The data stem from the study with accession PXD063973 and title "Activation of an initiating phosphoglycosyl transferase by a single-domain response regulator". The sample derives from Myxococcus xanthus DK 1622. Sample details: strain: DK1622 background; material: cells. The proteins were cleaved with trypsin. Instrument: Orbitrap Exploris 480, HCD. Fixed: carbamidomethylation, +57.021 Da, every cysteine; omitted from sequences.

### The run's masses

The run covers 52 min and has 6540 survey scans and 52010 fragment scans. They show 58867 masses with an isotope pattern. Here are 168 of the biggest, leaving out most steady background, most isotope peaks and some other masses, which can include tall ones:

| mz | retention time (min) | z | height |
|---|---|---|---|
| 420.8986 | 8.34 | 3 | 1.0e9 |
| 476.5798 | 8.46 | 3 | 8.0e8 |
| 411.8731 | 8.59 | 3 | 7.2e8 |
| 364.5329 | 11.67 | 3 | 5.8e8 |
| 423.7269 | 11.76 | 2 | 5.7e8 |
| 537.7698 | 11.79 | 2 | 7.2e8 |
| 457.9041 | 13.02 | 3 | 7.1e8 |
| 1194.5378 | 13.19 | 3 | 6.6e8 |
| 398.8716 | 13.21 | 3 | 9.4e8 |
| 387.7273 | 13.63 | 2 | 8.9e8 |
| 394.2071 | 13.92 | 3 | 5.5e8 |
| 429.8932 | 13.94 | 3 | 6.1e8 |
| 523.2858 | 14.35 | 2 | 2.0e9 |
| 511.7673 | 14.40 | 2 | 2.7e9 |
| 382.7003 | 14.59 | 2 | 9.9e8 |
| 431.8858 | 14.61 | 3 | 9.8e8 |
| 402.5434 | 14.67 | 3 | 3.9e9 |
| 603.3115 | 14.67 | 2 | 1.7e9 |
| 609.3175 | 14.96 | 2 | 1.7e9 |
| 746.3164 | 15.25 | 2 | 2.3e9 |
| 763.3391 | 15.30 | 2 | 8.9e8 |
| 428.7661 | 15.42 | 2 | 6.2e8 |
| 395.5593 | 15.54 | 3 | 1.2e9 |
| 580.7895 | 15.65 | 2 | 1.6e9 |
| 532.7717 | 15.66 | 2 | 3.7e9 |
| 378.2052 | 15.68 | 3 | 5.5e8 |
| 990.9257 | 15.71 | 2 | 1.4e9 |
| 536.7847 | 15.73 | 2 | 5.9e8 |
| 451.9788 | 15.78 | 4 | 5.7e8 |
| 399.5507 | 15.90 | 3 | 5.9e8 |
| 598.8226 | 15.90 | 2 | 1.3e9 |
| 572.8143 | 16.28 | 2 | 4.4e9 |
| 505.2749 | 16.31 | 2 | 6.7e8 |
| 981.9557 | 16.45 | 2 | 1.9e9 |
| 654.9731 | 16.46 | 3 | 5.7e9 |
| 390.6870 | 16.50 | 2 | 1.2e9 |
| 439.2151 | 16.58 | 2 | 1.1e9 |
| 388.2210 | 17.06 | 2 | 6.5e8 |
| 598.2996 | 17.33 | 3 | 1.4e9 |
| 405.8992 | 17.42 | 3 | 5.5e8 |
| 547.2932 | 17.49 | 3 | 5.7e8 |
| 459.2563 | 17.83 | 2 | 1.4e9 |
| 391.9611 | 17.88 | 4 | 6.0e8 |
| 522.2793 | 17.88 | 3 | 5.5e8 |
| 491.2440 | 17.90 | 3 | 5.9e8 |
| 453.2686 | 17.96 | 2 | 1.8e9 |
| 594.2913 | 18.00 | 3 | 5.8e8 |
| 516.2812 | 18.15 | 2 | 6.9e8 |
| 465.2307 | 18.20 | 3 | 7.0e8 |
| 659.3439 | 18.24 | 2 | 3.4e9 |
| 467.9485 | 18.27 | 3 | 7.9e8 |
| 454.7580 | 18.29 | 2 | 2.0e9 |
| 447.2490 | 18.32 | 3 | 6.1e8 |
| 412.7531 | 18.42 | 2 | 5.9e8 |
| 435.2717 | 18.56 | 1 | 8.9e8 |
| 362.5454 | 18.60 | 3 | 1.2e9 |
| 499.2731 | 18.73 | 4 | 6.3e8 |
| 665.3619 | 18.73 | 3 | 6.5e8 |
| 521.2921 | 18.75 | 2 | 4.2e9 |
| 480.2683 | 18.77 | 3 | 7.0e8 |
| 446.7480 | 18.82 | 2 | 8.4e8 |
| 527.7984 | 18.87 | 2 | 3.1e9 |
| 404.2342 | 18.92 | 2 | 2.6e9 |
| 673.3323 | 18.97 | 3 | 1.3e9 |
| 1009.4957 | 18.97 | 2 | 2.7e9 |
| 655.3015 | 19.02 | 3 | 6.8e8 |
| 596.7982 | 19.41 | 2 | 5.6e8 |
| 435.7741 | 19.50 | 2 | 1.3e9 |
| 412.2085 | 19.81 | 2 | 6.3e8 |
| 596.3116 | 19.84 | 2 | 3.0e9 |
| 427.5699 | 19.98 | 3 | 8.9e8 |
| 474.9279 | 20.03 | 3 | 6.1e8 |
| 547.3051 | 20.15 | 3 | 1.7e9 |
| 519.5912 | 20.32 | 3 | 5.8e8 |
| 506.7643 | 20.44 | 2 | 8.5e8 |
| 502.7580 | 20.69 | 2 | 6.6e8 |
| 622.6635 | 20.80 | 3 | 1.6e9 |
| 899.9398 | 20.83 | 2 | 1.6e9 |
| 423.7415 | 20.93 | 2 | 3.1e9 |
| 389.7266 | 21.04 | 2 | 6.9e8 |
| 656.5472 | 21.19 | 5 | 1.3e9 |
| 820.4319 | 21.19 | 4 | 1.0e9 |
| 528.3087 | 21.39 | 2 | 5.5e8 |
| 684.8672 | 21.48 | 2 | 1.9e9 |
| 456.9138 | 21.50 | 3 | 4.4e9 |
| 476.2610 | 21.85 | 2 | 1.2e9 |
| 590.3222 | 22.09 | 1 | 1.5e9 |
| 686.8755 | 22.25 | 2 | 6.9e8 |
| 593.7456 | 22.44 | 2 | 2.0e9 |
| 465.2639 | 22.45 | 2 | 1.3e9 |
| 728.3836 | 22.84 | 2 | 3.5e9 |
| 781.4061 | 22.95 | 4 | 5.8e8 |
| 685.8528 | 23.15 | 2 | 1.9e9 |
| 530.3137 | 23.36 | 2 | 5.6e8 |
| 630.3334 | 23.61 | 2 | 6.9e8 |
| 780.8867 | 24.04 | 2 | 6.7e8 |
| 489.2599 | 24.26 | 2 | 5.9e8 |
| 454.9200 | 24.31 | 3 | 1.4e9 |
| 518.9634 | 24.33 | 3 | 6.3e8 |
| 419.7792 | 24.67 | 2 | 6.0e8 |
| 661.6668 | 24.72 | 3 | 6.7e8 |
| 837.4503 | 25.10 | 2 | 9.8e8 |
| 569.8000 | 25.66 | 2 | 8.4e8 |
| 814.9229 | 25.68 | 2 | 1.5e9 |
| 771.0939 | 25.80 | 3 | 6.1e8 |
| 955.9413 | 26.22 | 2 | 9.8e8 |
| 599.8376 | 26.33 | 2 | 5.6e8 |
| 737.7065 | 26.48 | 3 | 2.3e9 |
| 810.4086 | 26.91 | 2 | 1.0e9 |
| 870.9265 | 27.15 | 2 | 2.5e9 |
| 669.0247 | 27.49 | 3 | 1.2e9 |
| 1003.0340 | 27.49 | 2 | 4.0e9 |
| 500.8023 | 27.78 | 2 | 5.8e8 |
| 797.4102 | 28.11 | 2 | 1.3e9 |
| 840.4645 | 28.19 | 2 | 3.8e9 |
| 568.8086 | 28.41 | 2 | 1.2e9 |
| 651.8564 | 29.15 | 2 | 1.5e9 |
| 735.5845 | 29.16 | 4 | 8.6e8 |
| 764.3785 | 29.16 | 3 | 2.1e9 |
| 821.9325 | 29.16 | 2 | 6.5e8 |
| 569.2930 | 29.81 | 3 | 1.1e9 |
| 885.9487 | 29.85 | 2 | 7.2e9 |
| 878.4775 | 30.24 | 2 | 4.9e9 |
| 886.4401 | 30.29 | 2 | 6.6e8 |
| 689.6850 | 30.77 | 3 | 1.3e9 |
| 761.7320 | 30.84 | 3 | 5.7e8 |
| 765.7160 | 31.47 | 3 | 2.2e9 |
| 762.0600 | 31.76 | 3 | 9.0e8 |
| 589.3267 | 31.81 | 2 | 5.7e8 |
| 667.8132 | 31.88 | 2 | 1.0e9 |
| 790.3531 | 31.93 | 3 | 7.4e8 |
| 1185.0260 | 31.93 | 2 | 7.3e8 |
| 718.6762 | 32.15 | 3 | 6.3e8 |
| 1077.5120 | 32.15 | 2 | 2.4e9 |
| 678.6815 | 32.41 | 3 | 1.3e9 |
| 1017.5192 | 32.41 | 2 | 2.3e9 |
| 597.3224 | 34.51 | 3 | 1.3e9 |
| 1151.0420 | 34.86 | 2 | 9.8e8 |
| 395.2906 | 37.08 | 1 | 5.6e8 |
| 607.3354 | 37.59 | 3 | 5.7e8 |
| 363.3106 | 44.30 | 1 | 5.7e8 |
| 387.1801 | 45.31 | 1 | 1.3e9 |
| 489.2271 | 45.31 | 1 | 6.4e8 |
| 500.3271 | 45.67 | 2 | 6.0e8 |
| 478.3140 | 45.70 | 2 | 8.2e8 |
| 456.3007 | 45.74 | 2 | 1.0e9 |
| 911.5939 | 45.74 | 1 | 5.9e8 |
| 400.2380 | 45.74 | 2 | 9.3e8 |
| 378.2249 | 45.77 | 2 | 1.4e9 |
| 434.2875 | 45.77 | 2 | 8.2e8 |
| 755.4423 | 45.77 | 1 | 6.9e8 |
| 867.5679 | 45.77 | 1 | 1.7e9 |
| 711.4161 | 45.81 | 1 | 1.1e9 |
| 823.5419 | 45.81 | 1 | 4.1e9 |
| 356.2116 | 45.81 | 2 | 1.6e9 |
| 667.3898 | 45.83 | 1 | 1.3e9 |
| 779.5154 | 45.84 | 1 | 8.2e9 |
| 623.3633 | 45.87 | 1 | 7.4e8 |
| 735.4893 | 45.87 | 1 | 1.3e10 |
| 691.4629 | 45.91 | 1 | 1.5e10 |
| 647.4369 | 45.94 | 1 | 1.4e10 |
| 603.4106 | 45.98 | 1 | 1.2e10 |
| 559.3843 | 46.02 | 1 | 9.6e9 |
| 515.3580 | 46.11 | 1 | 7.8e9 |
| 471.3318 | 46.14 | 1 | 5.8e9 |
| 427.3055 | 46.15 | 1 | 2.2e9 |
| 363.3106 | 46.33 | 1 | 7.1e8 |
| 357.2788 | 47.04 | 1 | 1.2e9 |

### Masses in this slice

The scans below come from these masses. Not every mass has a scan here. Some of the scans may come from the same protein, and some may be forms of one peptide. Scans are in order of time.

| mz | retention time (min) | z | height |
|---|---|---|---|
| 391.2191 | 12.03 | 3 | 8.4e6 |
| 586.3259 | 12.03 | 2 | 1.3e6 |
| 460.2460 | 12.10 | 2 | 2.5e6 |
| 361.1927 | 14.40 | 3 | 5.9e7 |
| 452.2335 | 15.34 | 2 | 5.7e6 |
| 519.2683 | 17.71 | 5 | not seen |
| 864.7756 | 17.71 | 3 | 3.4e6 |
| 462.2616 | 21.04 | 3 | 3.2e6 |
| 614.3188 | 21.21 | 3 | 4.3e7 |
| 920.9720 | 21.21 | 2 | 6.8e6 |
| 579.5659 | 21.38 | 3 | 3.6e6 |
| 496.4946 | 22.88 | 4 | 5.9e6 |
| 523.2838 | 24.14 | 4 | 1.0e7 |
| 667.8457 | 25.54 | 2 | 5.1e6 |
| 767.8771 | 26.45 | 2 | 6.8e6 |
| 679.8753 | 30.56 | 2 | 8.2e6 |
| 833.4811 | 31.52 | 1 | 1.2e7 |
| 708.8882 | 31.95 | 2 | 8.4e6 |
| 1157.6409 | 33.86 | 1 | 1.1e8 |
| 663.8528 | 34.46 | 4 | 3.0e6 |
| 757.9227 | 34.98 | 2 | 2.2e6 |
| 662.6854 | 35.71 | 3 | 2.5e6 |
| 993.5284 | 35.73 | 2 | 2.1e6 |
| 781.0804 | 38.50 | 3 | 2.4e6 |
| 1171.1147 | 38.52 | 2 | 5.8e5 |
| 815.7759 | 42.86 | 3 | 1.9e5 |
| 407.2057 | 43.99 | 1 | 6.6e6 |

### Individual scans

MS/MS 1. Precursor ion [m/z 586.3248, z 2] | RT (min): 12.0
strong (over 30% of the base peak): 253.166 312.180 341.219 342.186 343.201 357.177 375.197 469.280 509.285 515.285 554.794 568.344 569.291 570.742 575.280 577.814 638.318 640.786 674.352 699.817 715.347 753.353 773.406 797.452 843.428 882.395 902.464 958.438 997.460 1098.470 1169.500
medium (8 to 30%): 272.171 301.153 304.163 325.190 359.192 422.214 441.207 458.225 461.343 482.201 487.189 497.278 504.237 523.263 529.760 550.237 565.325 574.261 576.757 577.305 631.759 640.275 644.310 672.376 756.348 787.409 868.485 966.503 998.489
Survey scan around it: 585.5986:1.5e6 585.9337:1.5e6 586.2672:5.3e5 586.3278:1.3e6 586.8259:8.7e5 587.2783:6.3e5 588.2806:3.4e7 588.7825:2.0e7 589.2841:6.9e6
Best candidate: IREVVAEAER
Confidence: confident
Other possibilities: none
Identified fragments:
304.163 → y2
375.197 → y3
504.237 → y4
575.280 → y5
674.352 → y6
773.406 → y7
902.464 → y8
797.452 → b7
868.485 → b8
253.166 → b2-NH3
577.814 → parent-NH3++
Further peaks fit a co-eluting peptide: DQLTQATDEDEAGHPK (3+, m/z 585.60): b3 357.177, b4 458.225, y5 509.285, y7 753.353, y8 882.395, y10 1098.470, y11 1169.500

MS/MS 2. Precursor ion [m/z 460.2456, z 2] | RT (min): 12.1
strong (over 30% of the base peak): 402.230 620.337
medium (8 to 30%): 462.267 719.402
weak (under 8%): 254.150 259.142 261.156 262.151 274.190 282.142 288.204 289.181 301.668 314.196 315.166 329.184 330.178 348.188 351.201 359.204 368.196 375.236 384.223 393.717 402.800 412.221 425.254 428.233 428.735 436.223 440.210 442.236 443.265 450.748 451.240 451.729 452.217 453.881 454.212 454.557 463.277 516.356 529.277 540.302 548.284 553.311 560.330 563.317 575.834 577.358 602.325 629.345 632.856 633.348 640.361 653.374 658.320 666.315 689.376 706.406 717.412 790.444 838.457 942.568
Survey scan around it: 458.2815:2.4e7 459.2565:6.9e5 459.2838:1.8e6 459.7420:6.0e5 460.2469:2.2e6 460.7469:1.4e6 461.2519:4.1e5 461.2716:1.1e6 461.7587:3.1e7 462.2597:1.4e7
Best candidate: EAVGTSLSR
Confidence: confident
Other possibilities: none
Identified fragments:
262.151 → y2
375.236 → y3
462.267 → y4
563.317 → y5
620.337 → y6
719.402 → y7
790.444 → y8
602.325 → y6-H2O
301.668 → y6-H2O++
351.201 → y7-H2O++
282.142 → b3-H2O
440.210 → b5-H2O
451.240 → parent-H2O++
451.729 → parent-NH3++
329.184 → int(AVGT)

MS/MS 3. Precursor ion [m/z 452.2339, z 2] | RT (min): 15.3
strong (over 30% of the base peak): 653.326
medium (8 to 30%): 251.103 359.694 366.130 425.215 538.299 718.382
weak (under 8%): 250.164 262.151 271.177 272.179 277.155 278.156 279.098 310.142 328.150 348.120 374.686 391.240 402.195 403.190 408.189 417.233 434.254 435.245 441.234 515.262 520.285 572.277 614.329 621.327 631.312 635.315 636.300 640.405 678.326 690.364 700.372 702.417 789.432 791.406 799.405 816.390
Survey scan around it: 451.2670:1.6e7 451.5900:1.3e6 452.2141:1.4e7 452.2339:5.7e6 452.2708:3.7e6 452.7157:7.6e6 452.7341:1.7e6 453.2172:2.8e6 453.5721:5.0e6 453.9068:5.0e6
Best candidate: NAPTELMK
Confidence: confident
Other possibilities: none
Identified fragments:
278.156 → y2
391.240 → y3
520.285 → y4
621.327 → y5
718.382 → y6
359.694 → y6++
789.432 → y7
700.372 → y6-H2O
Further peaks fit a co-eluting peptide: SYDIYSR (2+, m/z 452.21): b2 251.103, y2 262.151, b3 366.130, y3 425.215, y4 538.299, y5 653.326, y6 816.390

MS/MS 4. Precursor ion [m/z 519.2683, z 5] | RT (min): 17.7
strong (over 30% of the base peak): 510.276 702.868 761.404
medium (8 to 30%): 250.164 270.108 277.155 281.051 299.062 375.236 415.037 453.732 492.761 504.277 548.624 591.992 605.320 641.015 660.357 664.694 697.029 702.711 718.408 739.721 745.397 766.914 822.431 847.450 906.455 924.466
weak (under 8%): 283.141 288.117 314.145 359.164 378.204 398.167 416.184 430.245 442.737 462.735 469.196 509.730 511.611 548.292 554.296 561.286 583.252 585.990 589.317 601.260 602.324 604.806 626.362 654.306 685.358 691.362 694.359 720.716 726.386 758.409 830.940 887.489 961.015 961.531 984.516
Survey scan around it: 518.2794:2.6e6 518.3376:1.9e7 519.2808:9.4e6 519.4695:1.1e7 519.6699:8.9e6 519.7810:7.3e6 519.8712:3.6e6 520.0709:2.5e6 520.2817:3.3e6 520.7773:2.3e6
Best candidate: GTEAGANAFIQKPVSHHELTETVR
Confidence: confident
Other possibilities: none
Identified fragments:
375.236 → y3
504.277 → y4
605.320 → y5
718.408 → y6
847.450 → y7
984.516 → y8
492.761 → y8++
561.286 → y9++
604.806 → y10++
702.868 → y12++
766.914 → y13++
511.611 → y13+++
830.940 → y14++
554.296 → y14+++
887.489 → y15++
591.992 → y15+++
961.015 → y16++
641.015 → y16+++
664.694 → y17+++
702.711 → y18+++
726.386 → y19+++
745.397 → y20+++
288.117 → b3
416.184 → b5
601.260 → b7
697.029 → b20+++
694.359 → y12-NH3++
758.409 → y13-NH3++
822.431 → y14-NH3++
270.108 → b3-H2O
398.167 → b5-H2O
469.196 → b6-H2O
583.252 → b7-H2O
314.145 → int(AGAN)
Further peaks fit a co-eluting peptide: IYTAEELAK (2+, m/z 519.28): b2 277.155, b3 378.204, y5 589.317, y6 660.357, y7 761.404, y8 924.466

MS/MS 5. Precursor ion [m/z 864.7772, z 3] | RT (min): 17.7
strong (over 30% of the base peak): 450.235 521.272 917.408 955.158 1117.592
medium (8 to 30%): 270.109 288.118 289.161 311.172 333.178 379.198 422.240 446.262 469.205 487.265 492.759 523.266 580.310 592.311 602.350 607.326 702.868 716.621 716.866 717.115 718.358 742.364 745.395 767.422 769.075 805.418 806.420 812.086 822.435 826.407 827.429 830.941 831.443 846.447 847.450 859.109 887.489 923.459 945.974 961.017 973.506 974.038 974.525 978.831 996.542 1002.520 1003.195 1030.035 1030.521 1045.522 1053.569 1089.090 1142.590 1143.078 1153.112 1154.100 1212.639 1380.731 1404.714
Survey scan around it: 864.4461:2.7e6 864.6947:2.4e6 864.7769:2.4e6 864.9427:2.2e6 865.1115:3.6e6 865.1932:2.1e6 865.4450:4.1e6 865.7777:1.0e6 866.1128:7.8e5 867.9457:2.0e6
The same neutral mass as scan 4, at another charge and at about the same time. Shared peaks include that scan's b3, y7, y8++, y12++, y14++, y15++ and y16++.
Best candidate: GTEAGANAFIQKPVSHHELTETVR
Confidence: probable
Other possibilities: none
Identified fragments:
847.450 → y7
492.759 → y8++
1404.714 → y12
702.868 → y12++
830.941 → y14++
887.489 → y15++
961.017 → y16++
996.542 → y17++
1053.569 → y18++
1089.090 → y19++
1117.592 → y20++
1153.112 → y21++
769.075 → y21+++
812.086 → y22+++
288.118 → b3
822.435 → y14-NH3++
270.109 → b3-H2O
469.205 → b6-H2O
859.109 → parent-NH3+++
831.443 → y14++ 13C

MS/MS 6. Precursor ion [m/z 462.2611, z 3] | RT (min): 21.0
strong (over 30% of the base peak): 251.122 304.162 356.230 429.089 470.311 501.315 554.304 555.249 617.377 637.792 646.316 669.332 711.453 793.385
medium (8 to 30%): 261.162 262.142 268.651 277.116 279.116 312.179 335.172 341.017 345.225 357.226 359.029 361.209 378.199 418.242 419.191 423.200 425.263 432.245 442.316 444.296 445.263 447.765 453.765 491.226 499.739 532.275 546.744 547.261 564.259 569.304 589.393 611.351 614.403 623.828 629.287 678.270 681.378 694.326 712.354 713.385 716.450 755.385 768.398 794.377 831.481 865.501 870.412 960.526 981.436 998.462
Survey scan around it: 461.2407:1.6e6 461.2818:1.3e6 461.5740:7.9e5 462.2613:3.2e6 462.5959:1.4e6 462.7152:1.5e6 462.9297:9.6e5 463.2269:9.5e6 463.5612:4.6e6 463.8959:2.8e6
Best candidate: RTVLFVDEIHR
Confidence: confident
Other possibilities: none
Identified fragments:
312.179 → y2
425.263 → y3
554.304 → y4
669.332 → y5
335.172 → y5++
768.398 → y6
357.226 → b3
470.311 → b4
617.377 → b5
716.450 → b6
831.481 → b7
960.526 → b8
268.651 → y4-H2O++
442.316 → a4
Further peaks fit a co-eluting peptide: LFEQDWHAVDK (3+, m/z 463.23): b2 261.162, y2 262.142, y3 361.209, y4 432.245, y5 569.304, y6 755.385, y7 870.412

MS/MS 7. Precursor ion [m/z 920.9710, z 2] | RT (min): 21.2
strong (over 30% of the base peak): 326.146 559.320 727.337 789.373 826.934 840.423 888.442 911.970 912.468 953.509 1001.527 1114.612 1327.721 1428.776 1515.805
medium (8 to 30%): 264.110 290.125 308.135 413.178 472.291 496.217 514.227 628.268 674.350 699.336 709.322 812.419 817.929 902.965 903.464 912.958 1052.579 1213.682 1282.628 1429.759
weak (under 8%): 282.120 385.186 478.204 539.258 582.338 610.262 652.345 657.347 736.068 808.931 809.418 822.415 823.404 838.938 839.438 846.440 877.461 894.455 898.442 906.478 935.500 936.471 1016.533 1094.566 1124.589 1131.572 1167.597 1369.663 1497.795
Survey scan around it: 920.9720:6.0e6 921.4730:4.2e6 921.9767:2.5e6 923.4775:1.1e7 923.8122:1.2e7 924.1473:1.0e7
Best candidate: STHSTNVLLVDDSPTVR
Confidence: confident
Other possibilities: none
Identified fragments:
472.291 → y4
559.320 → y5
674.350 → y6
789.373 → y7
888.442 → y8
1001.527 → y9
1114.612 → y10
1213.682 → y11
1327.721 → y12
1428.776 → y13
1515.805 → y14
826.934 → y15++
877.461 → y16++
326.146 → b3
413.178 → b4
514.227 → b5
628.268 → b6
727.337 → b7
840.423 → b8
953.509 → b9
1052.579 → b10
1167.597 → b11
1282.628 → b12
1369.663 → b13
1497.795 → y14-H2O
817.929 → y15-H2O++
308.135 → b3-H2O
496.217 → b5-H2O
610.262 → b6-H2O
709.322 → b7-H2O
822.415 → b8-H2O
823.404 → b8-NH3
935.500 → b9-H2O
936.471 → b9-NH3
385.186 → a4
911.970 → parent-H2O++
912.468 → parent-NH3++

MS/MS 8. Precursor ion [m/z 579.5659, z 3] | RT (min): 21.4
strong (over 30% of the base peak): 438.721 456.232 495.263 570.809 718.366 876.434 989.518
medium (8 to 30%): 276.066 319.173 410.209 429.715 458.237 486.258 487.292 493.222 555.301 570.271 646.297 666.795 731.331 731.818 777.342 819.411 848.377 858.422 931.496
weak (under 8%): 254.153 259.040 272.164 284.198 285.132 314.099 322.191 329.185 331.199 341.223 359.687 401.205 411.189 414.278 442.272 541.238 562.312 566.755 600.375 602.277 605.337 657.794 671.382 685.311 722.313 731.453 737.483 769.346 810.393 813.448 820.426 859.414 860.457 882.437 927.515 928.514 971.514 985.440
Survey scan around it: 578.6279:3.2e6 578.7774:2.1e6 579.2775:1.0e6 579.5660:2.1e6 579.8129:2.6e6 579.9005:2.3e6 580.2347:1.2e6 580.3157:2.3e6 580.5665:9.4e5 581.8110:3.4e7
Best candidate: DCEEAFHAMGMPEGR
Confidence: confident
Other possibilities: none
Identified fragments:
458.237 → y4
646.297 → y6
777.342 → y7
848.377 → y8
985.440 → y9
493.222 → y9++
566.755 → y10++
602.277 → y11++
666.795 → y12++
276.066 → b2
657.794 → y12-H2O++
722.313 → y13-H2O++
Further peaks fit a co-eluting peptide: QVAEMLGVSPK (2+, m/z 579.81): y3 331.199, y5 487.292, y6 600.375, y8 860.457, y9 931.496

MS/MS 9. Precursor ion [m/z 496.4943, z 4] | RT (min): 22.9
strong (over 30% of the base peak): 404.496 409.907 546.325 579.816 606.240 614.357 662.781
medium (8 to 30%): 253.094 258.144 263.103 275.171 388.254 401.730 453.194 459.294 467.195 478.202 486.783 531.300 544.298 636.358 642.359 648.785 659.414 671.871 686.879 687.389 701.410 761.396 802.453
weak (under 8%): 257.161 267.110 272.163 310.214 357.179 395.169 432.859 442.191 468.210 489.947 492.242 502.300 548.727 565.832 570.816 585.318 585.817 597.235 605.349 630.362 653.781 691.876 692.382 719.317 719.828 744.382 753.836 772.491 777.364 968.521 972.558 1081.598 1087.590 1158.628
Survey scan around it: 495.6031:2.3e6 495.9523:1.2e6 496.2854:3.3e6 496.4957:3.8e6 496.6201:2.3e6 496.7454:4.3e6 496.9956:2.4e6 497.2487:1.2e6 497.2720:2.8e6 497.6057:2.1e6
Best candidate: HDKDGDQHYDLLSALQK
Confidence: confident
Other possibilities: none
Identified fragments:
275.171 → y2
388.254 → y3
459.294 → y4
546.325 → y5
659.414 → y6
772.491 → y7
744.382 → y13++
253.094 → b2
467.195 → b8++
548.727 → b9++
606.240 → b10++
404.496 → b10+++
662.781 → b11++
442.191 → b11+++
719.317 → b12++
257.161 → y2-H2O
258.144 → y2-NH3
585.318 → y10-H2O++
585.817 → y10-NH3++
478.202 → b4-H2O
597.235 → b10-H2O++
653.781 → b11-H2O++
753.836 → b13-H2O++
492.242 → parent-NH3++++
272.163 → int(LSA)

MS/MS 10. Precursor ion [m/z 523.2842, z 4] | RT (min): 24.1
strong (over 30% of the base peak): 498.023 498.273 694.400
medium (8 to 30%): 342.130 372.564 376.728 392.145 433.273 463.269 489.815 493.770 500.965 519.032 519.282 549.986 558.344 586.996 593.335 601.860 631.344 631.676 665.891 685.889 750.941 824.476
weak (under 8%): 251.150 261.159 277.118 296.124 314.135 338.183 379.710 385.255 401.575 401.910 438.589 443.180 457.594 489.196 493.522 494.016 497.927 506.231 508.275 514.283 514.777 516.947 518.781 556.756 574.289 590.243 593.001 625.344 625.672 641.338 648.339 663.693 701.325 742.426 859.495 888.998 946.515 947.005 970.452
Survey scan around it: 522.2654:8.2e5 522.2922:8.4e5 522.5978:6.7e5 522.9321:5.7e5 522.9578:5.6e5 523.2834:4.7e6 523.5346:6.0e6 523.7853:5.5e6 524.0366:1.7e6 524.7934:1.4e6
Best candidate: TPDEFIGQSHLLGPGRPLR
Confidence: confident
Other possibilities: none
Identified fragments:
385.255 → y3
376.728 → y7++
433.273 → y8++
489.815 → y9++
558.344 → y10++
372.564 → y10+++
601.860 → y11++
401.575 → y11+++
665.891 → y12++
694.400 → y13++
463.269 → y13+++
750.941 → y14++
500.965 → y14+++
824.476 → y15++
549.986 → y15+++
888.998 → y16++
593.001 → y16+++
946.515 → y17++
631.344 → y17+++
663.693 → y18+++
498.023 → y18++++
314.135 → b3
443.180 → b4
590.243 → b5
556.756 → b10++
685.889 → y13-NH3++
742.426 → y14-NH3++
296.124 → b3-H2O
518.781 → parent-H2O++++
519.032 → parent-NH3++++
251.150 → int(HL)
261.159 → int(FI)
277.118 → int(EF)
338.183 → int(SHL)
342.130 → int(PDE)
392.145 → int(DEF)
489.196 → int(PDEF)
401.910 → y11+++ 13C
498.273 → y18++++ 13C
519.282 → parent-NH3++++ 13C
593.335 → y16+++ 13C
631.676 → y17+++ 13C

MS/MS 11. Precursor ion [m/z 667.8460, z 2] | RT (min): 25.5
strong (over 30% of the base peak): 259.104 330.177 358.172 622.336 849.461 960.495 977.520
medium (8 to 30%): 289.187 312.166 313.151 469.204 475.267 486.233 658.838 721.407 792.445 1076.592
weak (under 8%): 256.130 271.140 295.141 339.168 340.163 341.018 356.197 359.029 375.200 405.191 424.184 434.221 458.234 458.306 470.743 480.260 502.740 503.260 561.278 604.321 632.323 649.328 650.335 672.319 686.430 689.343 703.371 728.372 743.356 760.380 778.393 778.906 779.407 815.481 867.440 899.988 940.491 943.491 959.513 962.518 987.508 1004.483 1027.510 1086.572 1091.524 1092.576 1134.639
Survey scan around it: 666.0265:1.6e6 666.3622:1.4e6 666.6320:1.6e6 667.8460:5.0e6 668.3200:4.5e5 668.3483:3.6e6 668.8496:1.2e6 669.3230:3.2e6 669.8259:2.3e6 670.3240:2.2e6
Best candidate: GSNVQGAVFWAAK
Confidence: confident
Other possibilities: none
Identified fragments:
289.187 → y3
475.267 → y4
622.336 → y5
721.407 → y6
792.445 → y7
849.461 → y8
977.520 → y9
1076.592 → y10
259.104 → b3
358.172 → b4
486.233 → b5
960.495 → y9-NH3
340.163 → b4-H2O
469.204 → b5-NH3
330.177 → a4
458.234 → a5
658.838 → parent-H2O++
405.191 → int(FWA)

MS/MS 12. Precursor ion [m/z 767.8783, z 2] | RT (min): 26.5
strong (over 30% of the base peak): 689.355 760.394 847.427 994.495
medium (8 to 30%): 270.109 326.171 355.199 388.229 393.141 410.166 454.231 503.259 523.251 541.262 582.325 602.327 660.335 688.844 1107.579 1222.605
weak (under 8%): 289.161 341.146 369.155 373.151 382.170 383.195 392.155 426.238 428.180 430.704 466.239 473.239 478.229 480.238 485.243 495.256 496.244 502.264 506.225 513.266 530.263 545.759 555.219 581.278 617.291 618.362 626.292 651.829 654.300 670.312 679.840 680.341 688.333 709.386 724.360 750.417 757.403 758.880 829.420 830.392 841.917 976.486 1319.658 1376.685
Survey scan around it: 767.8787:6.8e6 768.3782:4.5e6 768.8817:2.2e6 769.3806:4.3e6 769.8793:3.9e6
Best candidate: SAGPDLFSASVDVNR
Confidence: confident
Other possibilities: none
Identified fragments:
289.161 → y2
388.229 → y3
503.259 → y4
602.327 → y5
689.355 → y6
760.394 → y7
847.427 → y8
994.495 → y9
1107.579 → y10
1222.605 → y11
1319.658 → y12
660.335 → y12++
1376.685 → y13
688.844 → y13++
724.360 → y14++
428.180 → b5
541.262 → b6
688.333 → b7
485.243 → y4-H2O
829.420 → y8-H2O
830.392 → y8-NH3
976.486 → y9-H2O
679.840 → y13-H2O++
410.166 → b5-H2O
523.251 → b6-H2O
670.312 → b7-H2O
513.266 → a6
758.880 → parent-H2O++
270.109 → int(GPD)
326.171 → int(PDL)
341.146 → int(AGPD)
383.195 → int(GPDL)
473.239 → int(PDLF)
680.341 → y13-H2O++ 13C

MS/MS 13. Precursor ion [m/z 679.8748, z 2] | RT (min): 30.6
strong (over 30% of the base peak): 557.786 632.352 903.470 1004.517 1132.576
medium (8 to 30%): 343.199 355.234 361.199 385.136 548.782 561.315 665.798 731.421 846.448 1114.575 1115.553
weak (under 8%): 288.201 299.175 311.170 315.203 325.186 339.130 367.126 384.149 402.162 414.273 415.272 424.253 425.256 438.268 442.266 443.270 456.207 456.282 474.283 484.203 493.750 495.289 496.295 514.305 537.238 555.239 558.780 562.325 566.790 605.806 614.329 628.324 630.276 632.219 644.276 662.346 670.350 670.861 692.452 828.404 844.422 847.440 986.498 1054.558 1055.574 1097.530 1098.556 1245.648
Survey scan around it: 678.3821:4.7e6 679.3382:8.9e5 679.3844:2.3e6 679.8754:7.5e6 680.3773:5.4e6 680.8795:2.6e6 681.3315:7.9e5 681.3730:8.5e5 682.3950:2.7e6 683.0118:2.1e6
Best candidate: LLQTGDVASLWR
Confidence: confident
Other possibilities: none
Identified fragments:
361.199 → y2
474.283 → y3
561.315 → y4
632.352 → y5
731.421 → y6
846.448 → y7
903.470 → y8
1004.517 → y9
1132.576 → y10
566.790 → y10++
355.234 → b3
456.282 → b4
986.498 → y9-H2O
1114.575 → y10-H2O
1115.553 → y10-NH3
557.786 → y10-H2O++
438.268 → b4-H2O
495.289 → b5-H2O
325.186 → int(LQT-H2O)
343.199 → int(LQT)
402.162 → int(QTGD)

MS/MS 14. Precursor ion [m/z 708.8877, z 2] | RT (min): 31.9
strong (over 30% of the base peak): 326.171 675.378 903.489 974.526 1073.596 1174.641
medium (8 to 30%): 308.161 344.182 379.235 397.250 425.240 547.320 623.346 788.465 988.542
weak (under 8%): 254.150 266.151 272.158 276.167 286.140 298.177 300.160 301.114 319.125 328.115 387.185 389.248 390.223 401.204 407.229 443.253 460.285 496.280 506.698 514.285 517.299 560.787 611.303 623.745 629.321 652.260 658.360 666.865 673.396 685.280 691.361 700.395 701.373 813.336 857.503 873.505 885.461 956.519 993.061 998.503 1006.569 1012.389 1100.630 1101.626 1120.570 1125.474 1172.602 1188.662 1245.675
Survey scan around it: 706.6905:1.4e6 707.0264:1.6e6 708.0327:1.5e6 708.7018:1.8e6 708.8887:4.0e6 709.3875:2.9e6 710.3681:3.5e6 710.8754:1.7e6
Best candidate: ELTVADIQSALTR
Confidence: confident
Other possibilities: none
Identified fragments:
276.167 → y2
389.248 → y3
460.285 → y4
547.320 → y5
675.378 → y6
788.465 → y7
903.489 → y8
974.526 → y9
1073.596 → y10
1174.641 → y11
344.182 → b3
443.253 → b4
514.285 → b5
629.321 → b6
658.360 → y6-NH3
956.519 → y9-H2O
326.171 → b3-H2O
425.240 → b4-H2O
496.280 → b5-H2O
611.303 → b6-H2O
254.150 → int(TVA-H2O)
272.158 → int(TVA)
286.140 → int(VAD)
387.185 → int(TVAD)

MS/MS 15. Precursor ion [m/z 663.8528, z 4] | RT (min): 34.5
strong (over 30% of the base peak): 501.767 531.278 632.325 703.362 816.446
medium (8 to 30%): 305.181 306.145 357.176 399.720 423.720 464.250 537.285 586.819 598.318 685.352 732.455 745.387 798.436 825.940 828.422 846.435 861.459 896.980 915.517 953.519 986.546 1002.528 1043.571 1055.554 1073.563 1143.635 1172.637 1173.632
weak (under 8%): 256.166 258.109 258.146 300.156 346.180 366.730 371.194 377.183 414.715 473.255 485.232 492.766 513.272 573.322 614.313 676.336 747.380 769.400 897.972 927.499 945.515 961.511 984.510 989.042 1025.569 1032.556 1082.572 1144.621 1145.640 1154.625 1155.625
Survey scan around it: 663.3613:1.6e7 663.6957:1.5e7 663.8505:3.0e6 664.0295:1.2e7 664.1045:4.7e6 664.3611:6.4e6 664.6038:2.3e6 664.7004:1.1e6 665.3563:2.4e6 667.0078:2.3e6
Best candidate: AYAALDAALAALQEHPNAEPPLHIR
Confidence: probable
Other possibilities: none
Identified fragments:
732.455 → y6
366.730 → y6++
1143.635 → y10
769.400 → y13++
513.272 → y13+++
825.940 → y14++
861.459 → y15++
896.980 → y16++
598.318 → y16+++
953.519 → y17++
989.042 → y18++
306.145 → b3
377.183 → b4
676.336 → b7
747.380 → b8
1002.528 → b11
915.517 → y8-NH3
1073.563 → y20-NH3++
984.510 → b11-H2O
256.166 → int(AAL)
258.109 → int(DAA)
300.156 → int(ALD)
371.194 → int(LQE)
Further peaks fit a co-eluting peptide: LQDQLFTVGAVLATPEGTK (3+, m/z 663.36): y3 305.181, b3 357.176, y5 531.278, y6 632.325, y7 703.362, b6 745.387, y8 816.446, b7 846.435, y11 1043.571, b11 1172.637

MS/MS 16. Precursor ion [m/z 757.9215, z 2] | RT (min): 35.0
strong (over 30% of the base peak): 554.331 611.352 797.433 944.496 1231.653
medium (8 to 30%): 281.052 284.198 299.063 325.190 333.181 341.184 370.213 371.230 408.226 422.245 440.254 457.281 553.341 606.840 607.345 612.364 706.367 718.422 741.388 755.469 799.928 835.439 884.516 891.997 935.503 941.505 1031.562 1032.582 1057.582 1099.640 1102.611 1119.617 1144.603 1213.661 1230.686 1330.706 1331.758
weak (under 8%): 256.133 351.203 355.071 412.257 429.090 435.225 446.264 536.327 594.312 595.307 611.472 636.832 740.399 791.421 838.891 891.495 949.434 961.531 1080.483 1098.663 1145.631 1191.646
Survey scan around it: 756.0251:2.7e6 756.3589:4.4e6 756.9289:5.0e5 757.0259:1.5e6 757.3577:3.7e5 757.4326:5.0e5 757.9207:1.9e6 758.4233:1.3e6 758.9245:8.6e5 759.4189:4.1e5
Best candidate: AIVSSLFWGPPGVGK
Confidence: confident
Other possibilities: none
Identified fragments:
457.281 → y5
554.331 → y6
611.352 → y7
797.433 → y8
944.496 → y9
1057.582 → y10
1144.603 → y11
1231.653 → y12
1330.706 → y13
284.198 → b3
371.230 → b4
718.422 → b7
961.531 → b9
1213.661 → y12-H2O
440.254 → b5-H2O
553.341 → b6-H2O
351.203 → int(PPGV)
408.226 → int(PPGVG)
435.225 → int(SSLF)
Further peaks fit a co-eluting peptide: LGIQAFEPVLIEGK (2+, m/z 757.43): b4 412.257, y4 446.264, y7 755.469, y8 884.516, y10 1102.611

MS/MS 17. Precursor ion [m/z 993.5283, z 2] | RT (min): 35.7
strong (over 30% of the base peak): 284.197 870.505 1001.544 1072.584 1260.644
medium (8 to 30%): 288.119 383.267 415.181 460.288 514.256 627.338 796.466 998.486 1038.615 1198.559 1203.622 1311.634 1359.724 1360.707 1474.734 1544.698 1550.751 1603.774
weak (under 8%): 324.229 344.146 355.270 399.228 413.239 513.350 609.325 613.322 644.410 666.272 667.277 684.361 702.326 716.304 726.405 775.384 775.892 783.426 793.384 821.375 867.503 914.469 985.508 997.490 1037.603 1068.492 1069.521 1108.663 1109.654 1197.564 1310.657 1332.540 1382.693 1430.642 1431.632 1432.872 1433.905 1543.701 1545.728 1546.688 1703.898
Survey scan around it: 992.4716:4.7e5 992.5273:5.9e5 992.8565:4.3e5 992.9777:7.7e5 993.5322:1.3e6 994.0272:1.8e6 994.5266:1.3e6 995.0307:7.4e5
Best candidate: VIAVEDVGMAMPEAISVVR
Confidence: confident
Other possibilities: none
Identified fragments:
460.288 → y4
644.410 → y6
870.505 → y8
1001.544 → y9
1072.584 → y10
1203.622 → y11
1260.644 → y12
1359.724 → y13
1474.734 → y14
1603.774 → y15
284.197 → b3
383.267 → b4
627.338 → b6
726.405 → b7
783.426 → b8
914.469 → b9
985.508 → b10
793.384 → y15-H2O++
609.325 → b6-H2O
355.270 → a4
344.146 → int(VED)
413.239 → int(IAVE)
415.181 → int(AVED)

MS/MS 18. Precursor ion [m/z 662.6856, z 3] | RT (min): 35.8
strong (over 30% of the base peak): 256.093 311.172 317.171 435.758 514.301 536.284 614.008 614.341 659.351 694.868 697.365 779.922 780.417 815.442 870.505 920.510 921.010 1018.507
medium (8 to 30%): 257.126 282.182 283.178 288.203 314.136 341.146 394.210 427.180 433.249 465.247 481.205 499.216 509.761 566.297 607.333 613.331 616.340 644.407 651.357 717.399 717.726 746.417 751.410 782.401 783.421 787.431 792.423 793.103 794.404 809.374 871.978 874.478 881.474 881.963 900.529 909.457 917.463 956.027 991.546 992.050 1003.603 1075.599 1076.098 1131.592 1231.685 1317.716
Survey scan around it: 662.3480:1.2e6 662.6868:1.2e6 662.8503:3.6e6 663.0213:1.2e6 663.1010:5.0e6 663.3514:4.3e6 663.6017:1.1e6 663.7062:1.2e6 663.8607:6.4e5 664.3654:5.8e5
The same neutral mass as scan 17, at another charge and at about the same time. Shared peaks include that scan's b8, y6 and y8.
Best candidate: VIAVEDVGMAMPEAISVVR
Confidence: possible
Other possibilities: none
Identified fragments:
644.407 → y6
870.505 → y8
435.758 → y8++
783.421 → b8
Further peaks fit a co-eluting peptide: DSAPGAPAAAPLAGLASVITHEHPELR (4+, m/z 662.85): y2 288.203, b6 499.216, y4 514.301, y5 651.357, b10 809.374, y7 917.463, y8 1018.507, y9 1131.592

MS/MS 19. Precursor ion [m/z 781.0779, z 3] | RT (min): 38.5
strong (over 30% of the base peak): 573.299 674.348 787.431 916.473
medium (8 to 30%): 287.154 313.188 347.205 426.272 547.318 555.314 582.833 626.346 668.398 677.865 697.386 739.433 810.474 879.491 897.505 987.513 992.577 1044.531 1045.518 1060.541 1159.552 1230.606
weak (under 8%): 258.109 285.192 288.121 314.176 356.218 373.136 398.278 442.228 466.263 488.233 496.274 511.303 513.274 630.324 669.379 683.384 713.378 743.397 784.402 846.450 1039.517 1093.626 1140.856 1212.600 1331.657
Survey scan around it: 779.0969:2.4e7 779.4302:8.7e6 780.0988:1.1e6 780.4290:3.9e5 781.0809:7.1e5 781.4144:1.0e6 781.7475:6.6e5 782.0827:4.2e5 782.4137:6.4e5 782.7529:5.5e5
Best candidate: ALGALELAASLTADGAEITPETAR
Confidence: confident
Other possibilities: none
Identified fragments:
347.205 → y3
573.299 → y5
287.154 → y5++
674.348 → y6
787.431 → y7
916.473 → y8
987.513 → y9
1044.531 → y10
1159.552 → y11
1230.606 → y12
1331.657 → y13
313.188 → b4
426.272 → b5
555.314 → b6
668.398 → b7
739.433 → b8
810.474 → b9
897.505 → b10
879.491 → b10-H2O
992.577 → b11-H2O
1093.626 → b12-H2O
285.192 → a4
398.278 → a5
258.109 → int(GAE)
288.121 → int(TAD)
356.218 → int(LEL)
373.136 → int(DGAE)

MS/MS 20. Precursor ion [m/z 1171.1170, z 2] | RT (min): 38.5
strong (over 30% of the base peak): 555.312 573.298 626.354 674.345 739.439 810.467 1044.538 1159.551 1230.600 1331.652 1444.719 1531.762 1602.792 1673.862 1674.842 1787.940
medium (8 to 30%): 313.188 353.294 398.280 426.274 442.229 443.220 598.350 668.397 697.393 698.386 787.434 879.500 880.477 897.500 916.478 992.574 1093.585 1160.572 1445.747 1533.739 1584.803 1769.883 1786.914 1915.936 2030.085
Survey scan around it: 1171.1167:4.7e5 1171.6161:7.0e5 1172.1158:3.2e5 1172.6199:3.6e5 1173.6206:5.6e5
Same neutral mass as scan 19, at another charge and at about the same time. Recurring here: that scan's y5, y6, y7, y8, y10, y11, y12 and y13.
Best candidate: ALGALELAASLTADGAEITPETAR
Confidence: confident
Other possibilities: none
Identified fragments:
573.298 → y5
674.345 → y6
787.434 → y7
916.478 → y8
1044.538 → y10
1159.551 → y11
1230.600 → y12
1331.652 → y13
1444.719 → y14
1531.762 → y15
1602.792 → y16
1673.862 → y17
1786.914 → y18
1915.936 → y19
313.188 → b4
426.274 → b5
555.312 → b6
668.397 → b7
739.439 → b8
810.467 → b9
897.500 → b10
1584.803 → y16-H2O
1769.883 → y18-NH3
879.500 → b10-H2O
992.574 → b11-H2O

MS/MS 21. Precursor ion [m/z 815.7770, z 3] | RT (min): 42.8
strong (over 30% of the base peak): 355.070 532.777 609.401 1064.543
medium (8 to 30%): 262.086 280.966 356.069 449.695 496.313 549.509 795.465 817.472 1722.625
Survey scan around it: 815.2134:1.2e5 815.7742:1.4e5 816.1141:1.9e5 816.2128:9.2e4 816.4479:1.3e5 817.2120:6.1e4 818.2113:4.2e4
Best candidate: LVPVSLVIADINM(ox)PGMDGITFVK
Confidence: possible
Other possibilities: none
Identified fragments:
1064.543 → y10
532.777 → y10++
496.313 → b5
609.401 → b6
262.086 → int(NM(ox))

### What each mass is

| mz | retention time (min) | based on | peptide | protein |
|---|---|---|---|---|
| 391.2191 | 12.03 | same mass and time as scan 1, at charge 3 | IREVVAEAER | Replication-associated recombination protein A (Q1D8G6) |
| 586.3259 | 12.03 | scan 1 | IREVVAEAER | Replication-associated recombination protein A (Q1D8G6) |
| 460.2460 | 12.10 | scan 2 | EAVGTSLSR | Replication-associated recombination protein A (Q1D8G6) |
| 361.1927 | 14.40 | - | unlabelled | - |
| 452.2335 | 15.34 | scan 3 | NAPTELMK | Replication-associated recombination protein A (Q1D8G6) |
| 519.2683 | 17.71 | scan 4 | GTEAGANAFIQKPVSHHELTETVR | Chemotaxis protein CheY (Q1CZK5) |
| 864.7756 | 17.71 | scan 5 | GTEAGANAFIQKPVSHHELTETVR | Chemotaxis protein CheY (Q1CZK5) |
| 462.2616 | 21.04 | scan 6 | RTVLFVDEIHR | Replication-associated recombination protein A (Q1D8G6) |
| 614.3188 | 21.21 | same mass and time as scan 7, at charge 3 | STHSTNVLLVDDSPTVR | Chemotaxis protein CheY (Q1CZK5) |
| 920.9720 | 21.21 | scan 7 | STHSTNVLLVDDSPTVR | Chemotaxis protein CheY (Q1CZK5) |
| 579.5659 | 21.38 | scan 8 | DCEEAFHAMGMPEGR | Replication-associated recombination protein A (Q1D8G6) |
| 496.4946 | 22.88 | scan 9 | HDKDGDQHYDLLSALQK | Replication-associated recombination protein A (Q1D8G6) |
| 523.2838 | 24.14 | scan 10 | TPDEFIGQSHLLGPGRPLR | Replication-associated recombination protein A (Q1D8G6) |
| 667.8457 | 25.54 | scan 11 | GSNVQGAVFWAAK | Replication-associated recombination protein A (Q1D8G6) |
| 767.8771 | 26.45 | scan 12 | SAGPDLFSASVDVNR | Replication-associated recombination protein A (Q1D8G6) |
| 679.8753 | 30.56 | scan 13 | LLQTGDVASLWR | Replication-associated recombination protein A (Q1D8G6) |
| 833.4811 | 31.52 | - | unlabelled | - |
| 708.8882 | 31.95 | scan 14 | ELTVADIQSALTR | Replication-associated recombination protein A (Q1D8G6) |
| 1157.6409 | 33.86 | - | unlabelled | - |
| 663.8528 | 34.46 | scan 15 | AYAALDAALAALQEHPNAEPPLHIR | Replication-associated recombination protein A (Q1D8G6) |
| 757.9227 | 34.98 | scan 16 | AIVSSLFWGPPGVGK | Replication-associated recombination protein A (Q1D8G6) |
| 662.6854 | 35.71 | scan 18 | VIAVEDVGMAMPEAISVVR (uncertain) | Replication-associated recombination protein A (Q1D8G6), if the peptide is right |
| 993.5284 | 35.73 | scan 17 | VIAVEDVGMAMPEAISVVR | Replication-associated recombination protein A (Q1D8G6) |
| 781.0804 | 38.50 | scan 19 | ALGALELAASLTADGAEITPETAR | Replication-associated recombination protein A (Q1D8G6) |
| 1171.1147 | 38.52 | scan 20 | ALGALELAASLTADGAEITPETAR | Replication-associated recombination protein A (Q1D8G6) |
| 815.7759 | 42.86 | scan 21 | LVPVSLVIADINM(ox)PGMDGITFVK (uncertain) | Chemotaxis protein CheY (Q1CZK5), if the peptide is right |
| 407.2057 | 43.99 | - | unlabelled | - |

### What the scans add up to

- Scans 1, 2, 3, 6, 8, 9, 10, 11, 12, 13, 14, 15, 16, 17, 19 and 20: 15 peptides of Replication-associated recombination protein A (MXAN_2846, Q1D8G6). These scans cover residues 2-16, 28-46, 53-67, 95-104, 112-122, 169-181, 216-265, 269-293, 297-330 and 349-381 of its 444 residues. Scan 18 may belong here too.
- Scans 4, 5 and 7: 2 peptides of Chemotaxis protein CheY (MXAN_6033, Q1CZK5). These scans cover residues 2-18 and 99-122 of its 128 residues. Scan 21 may belong here too.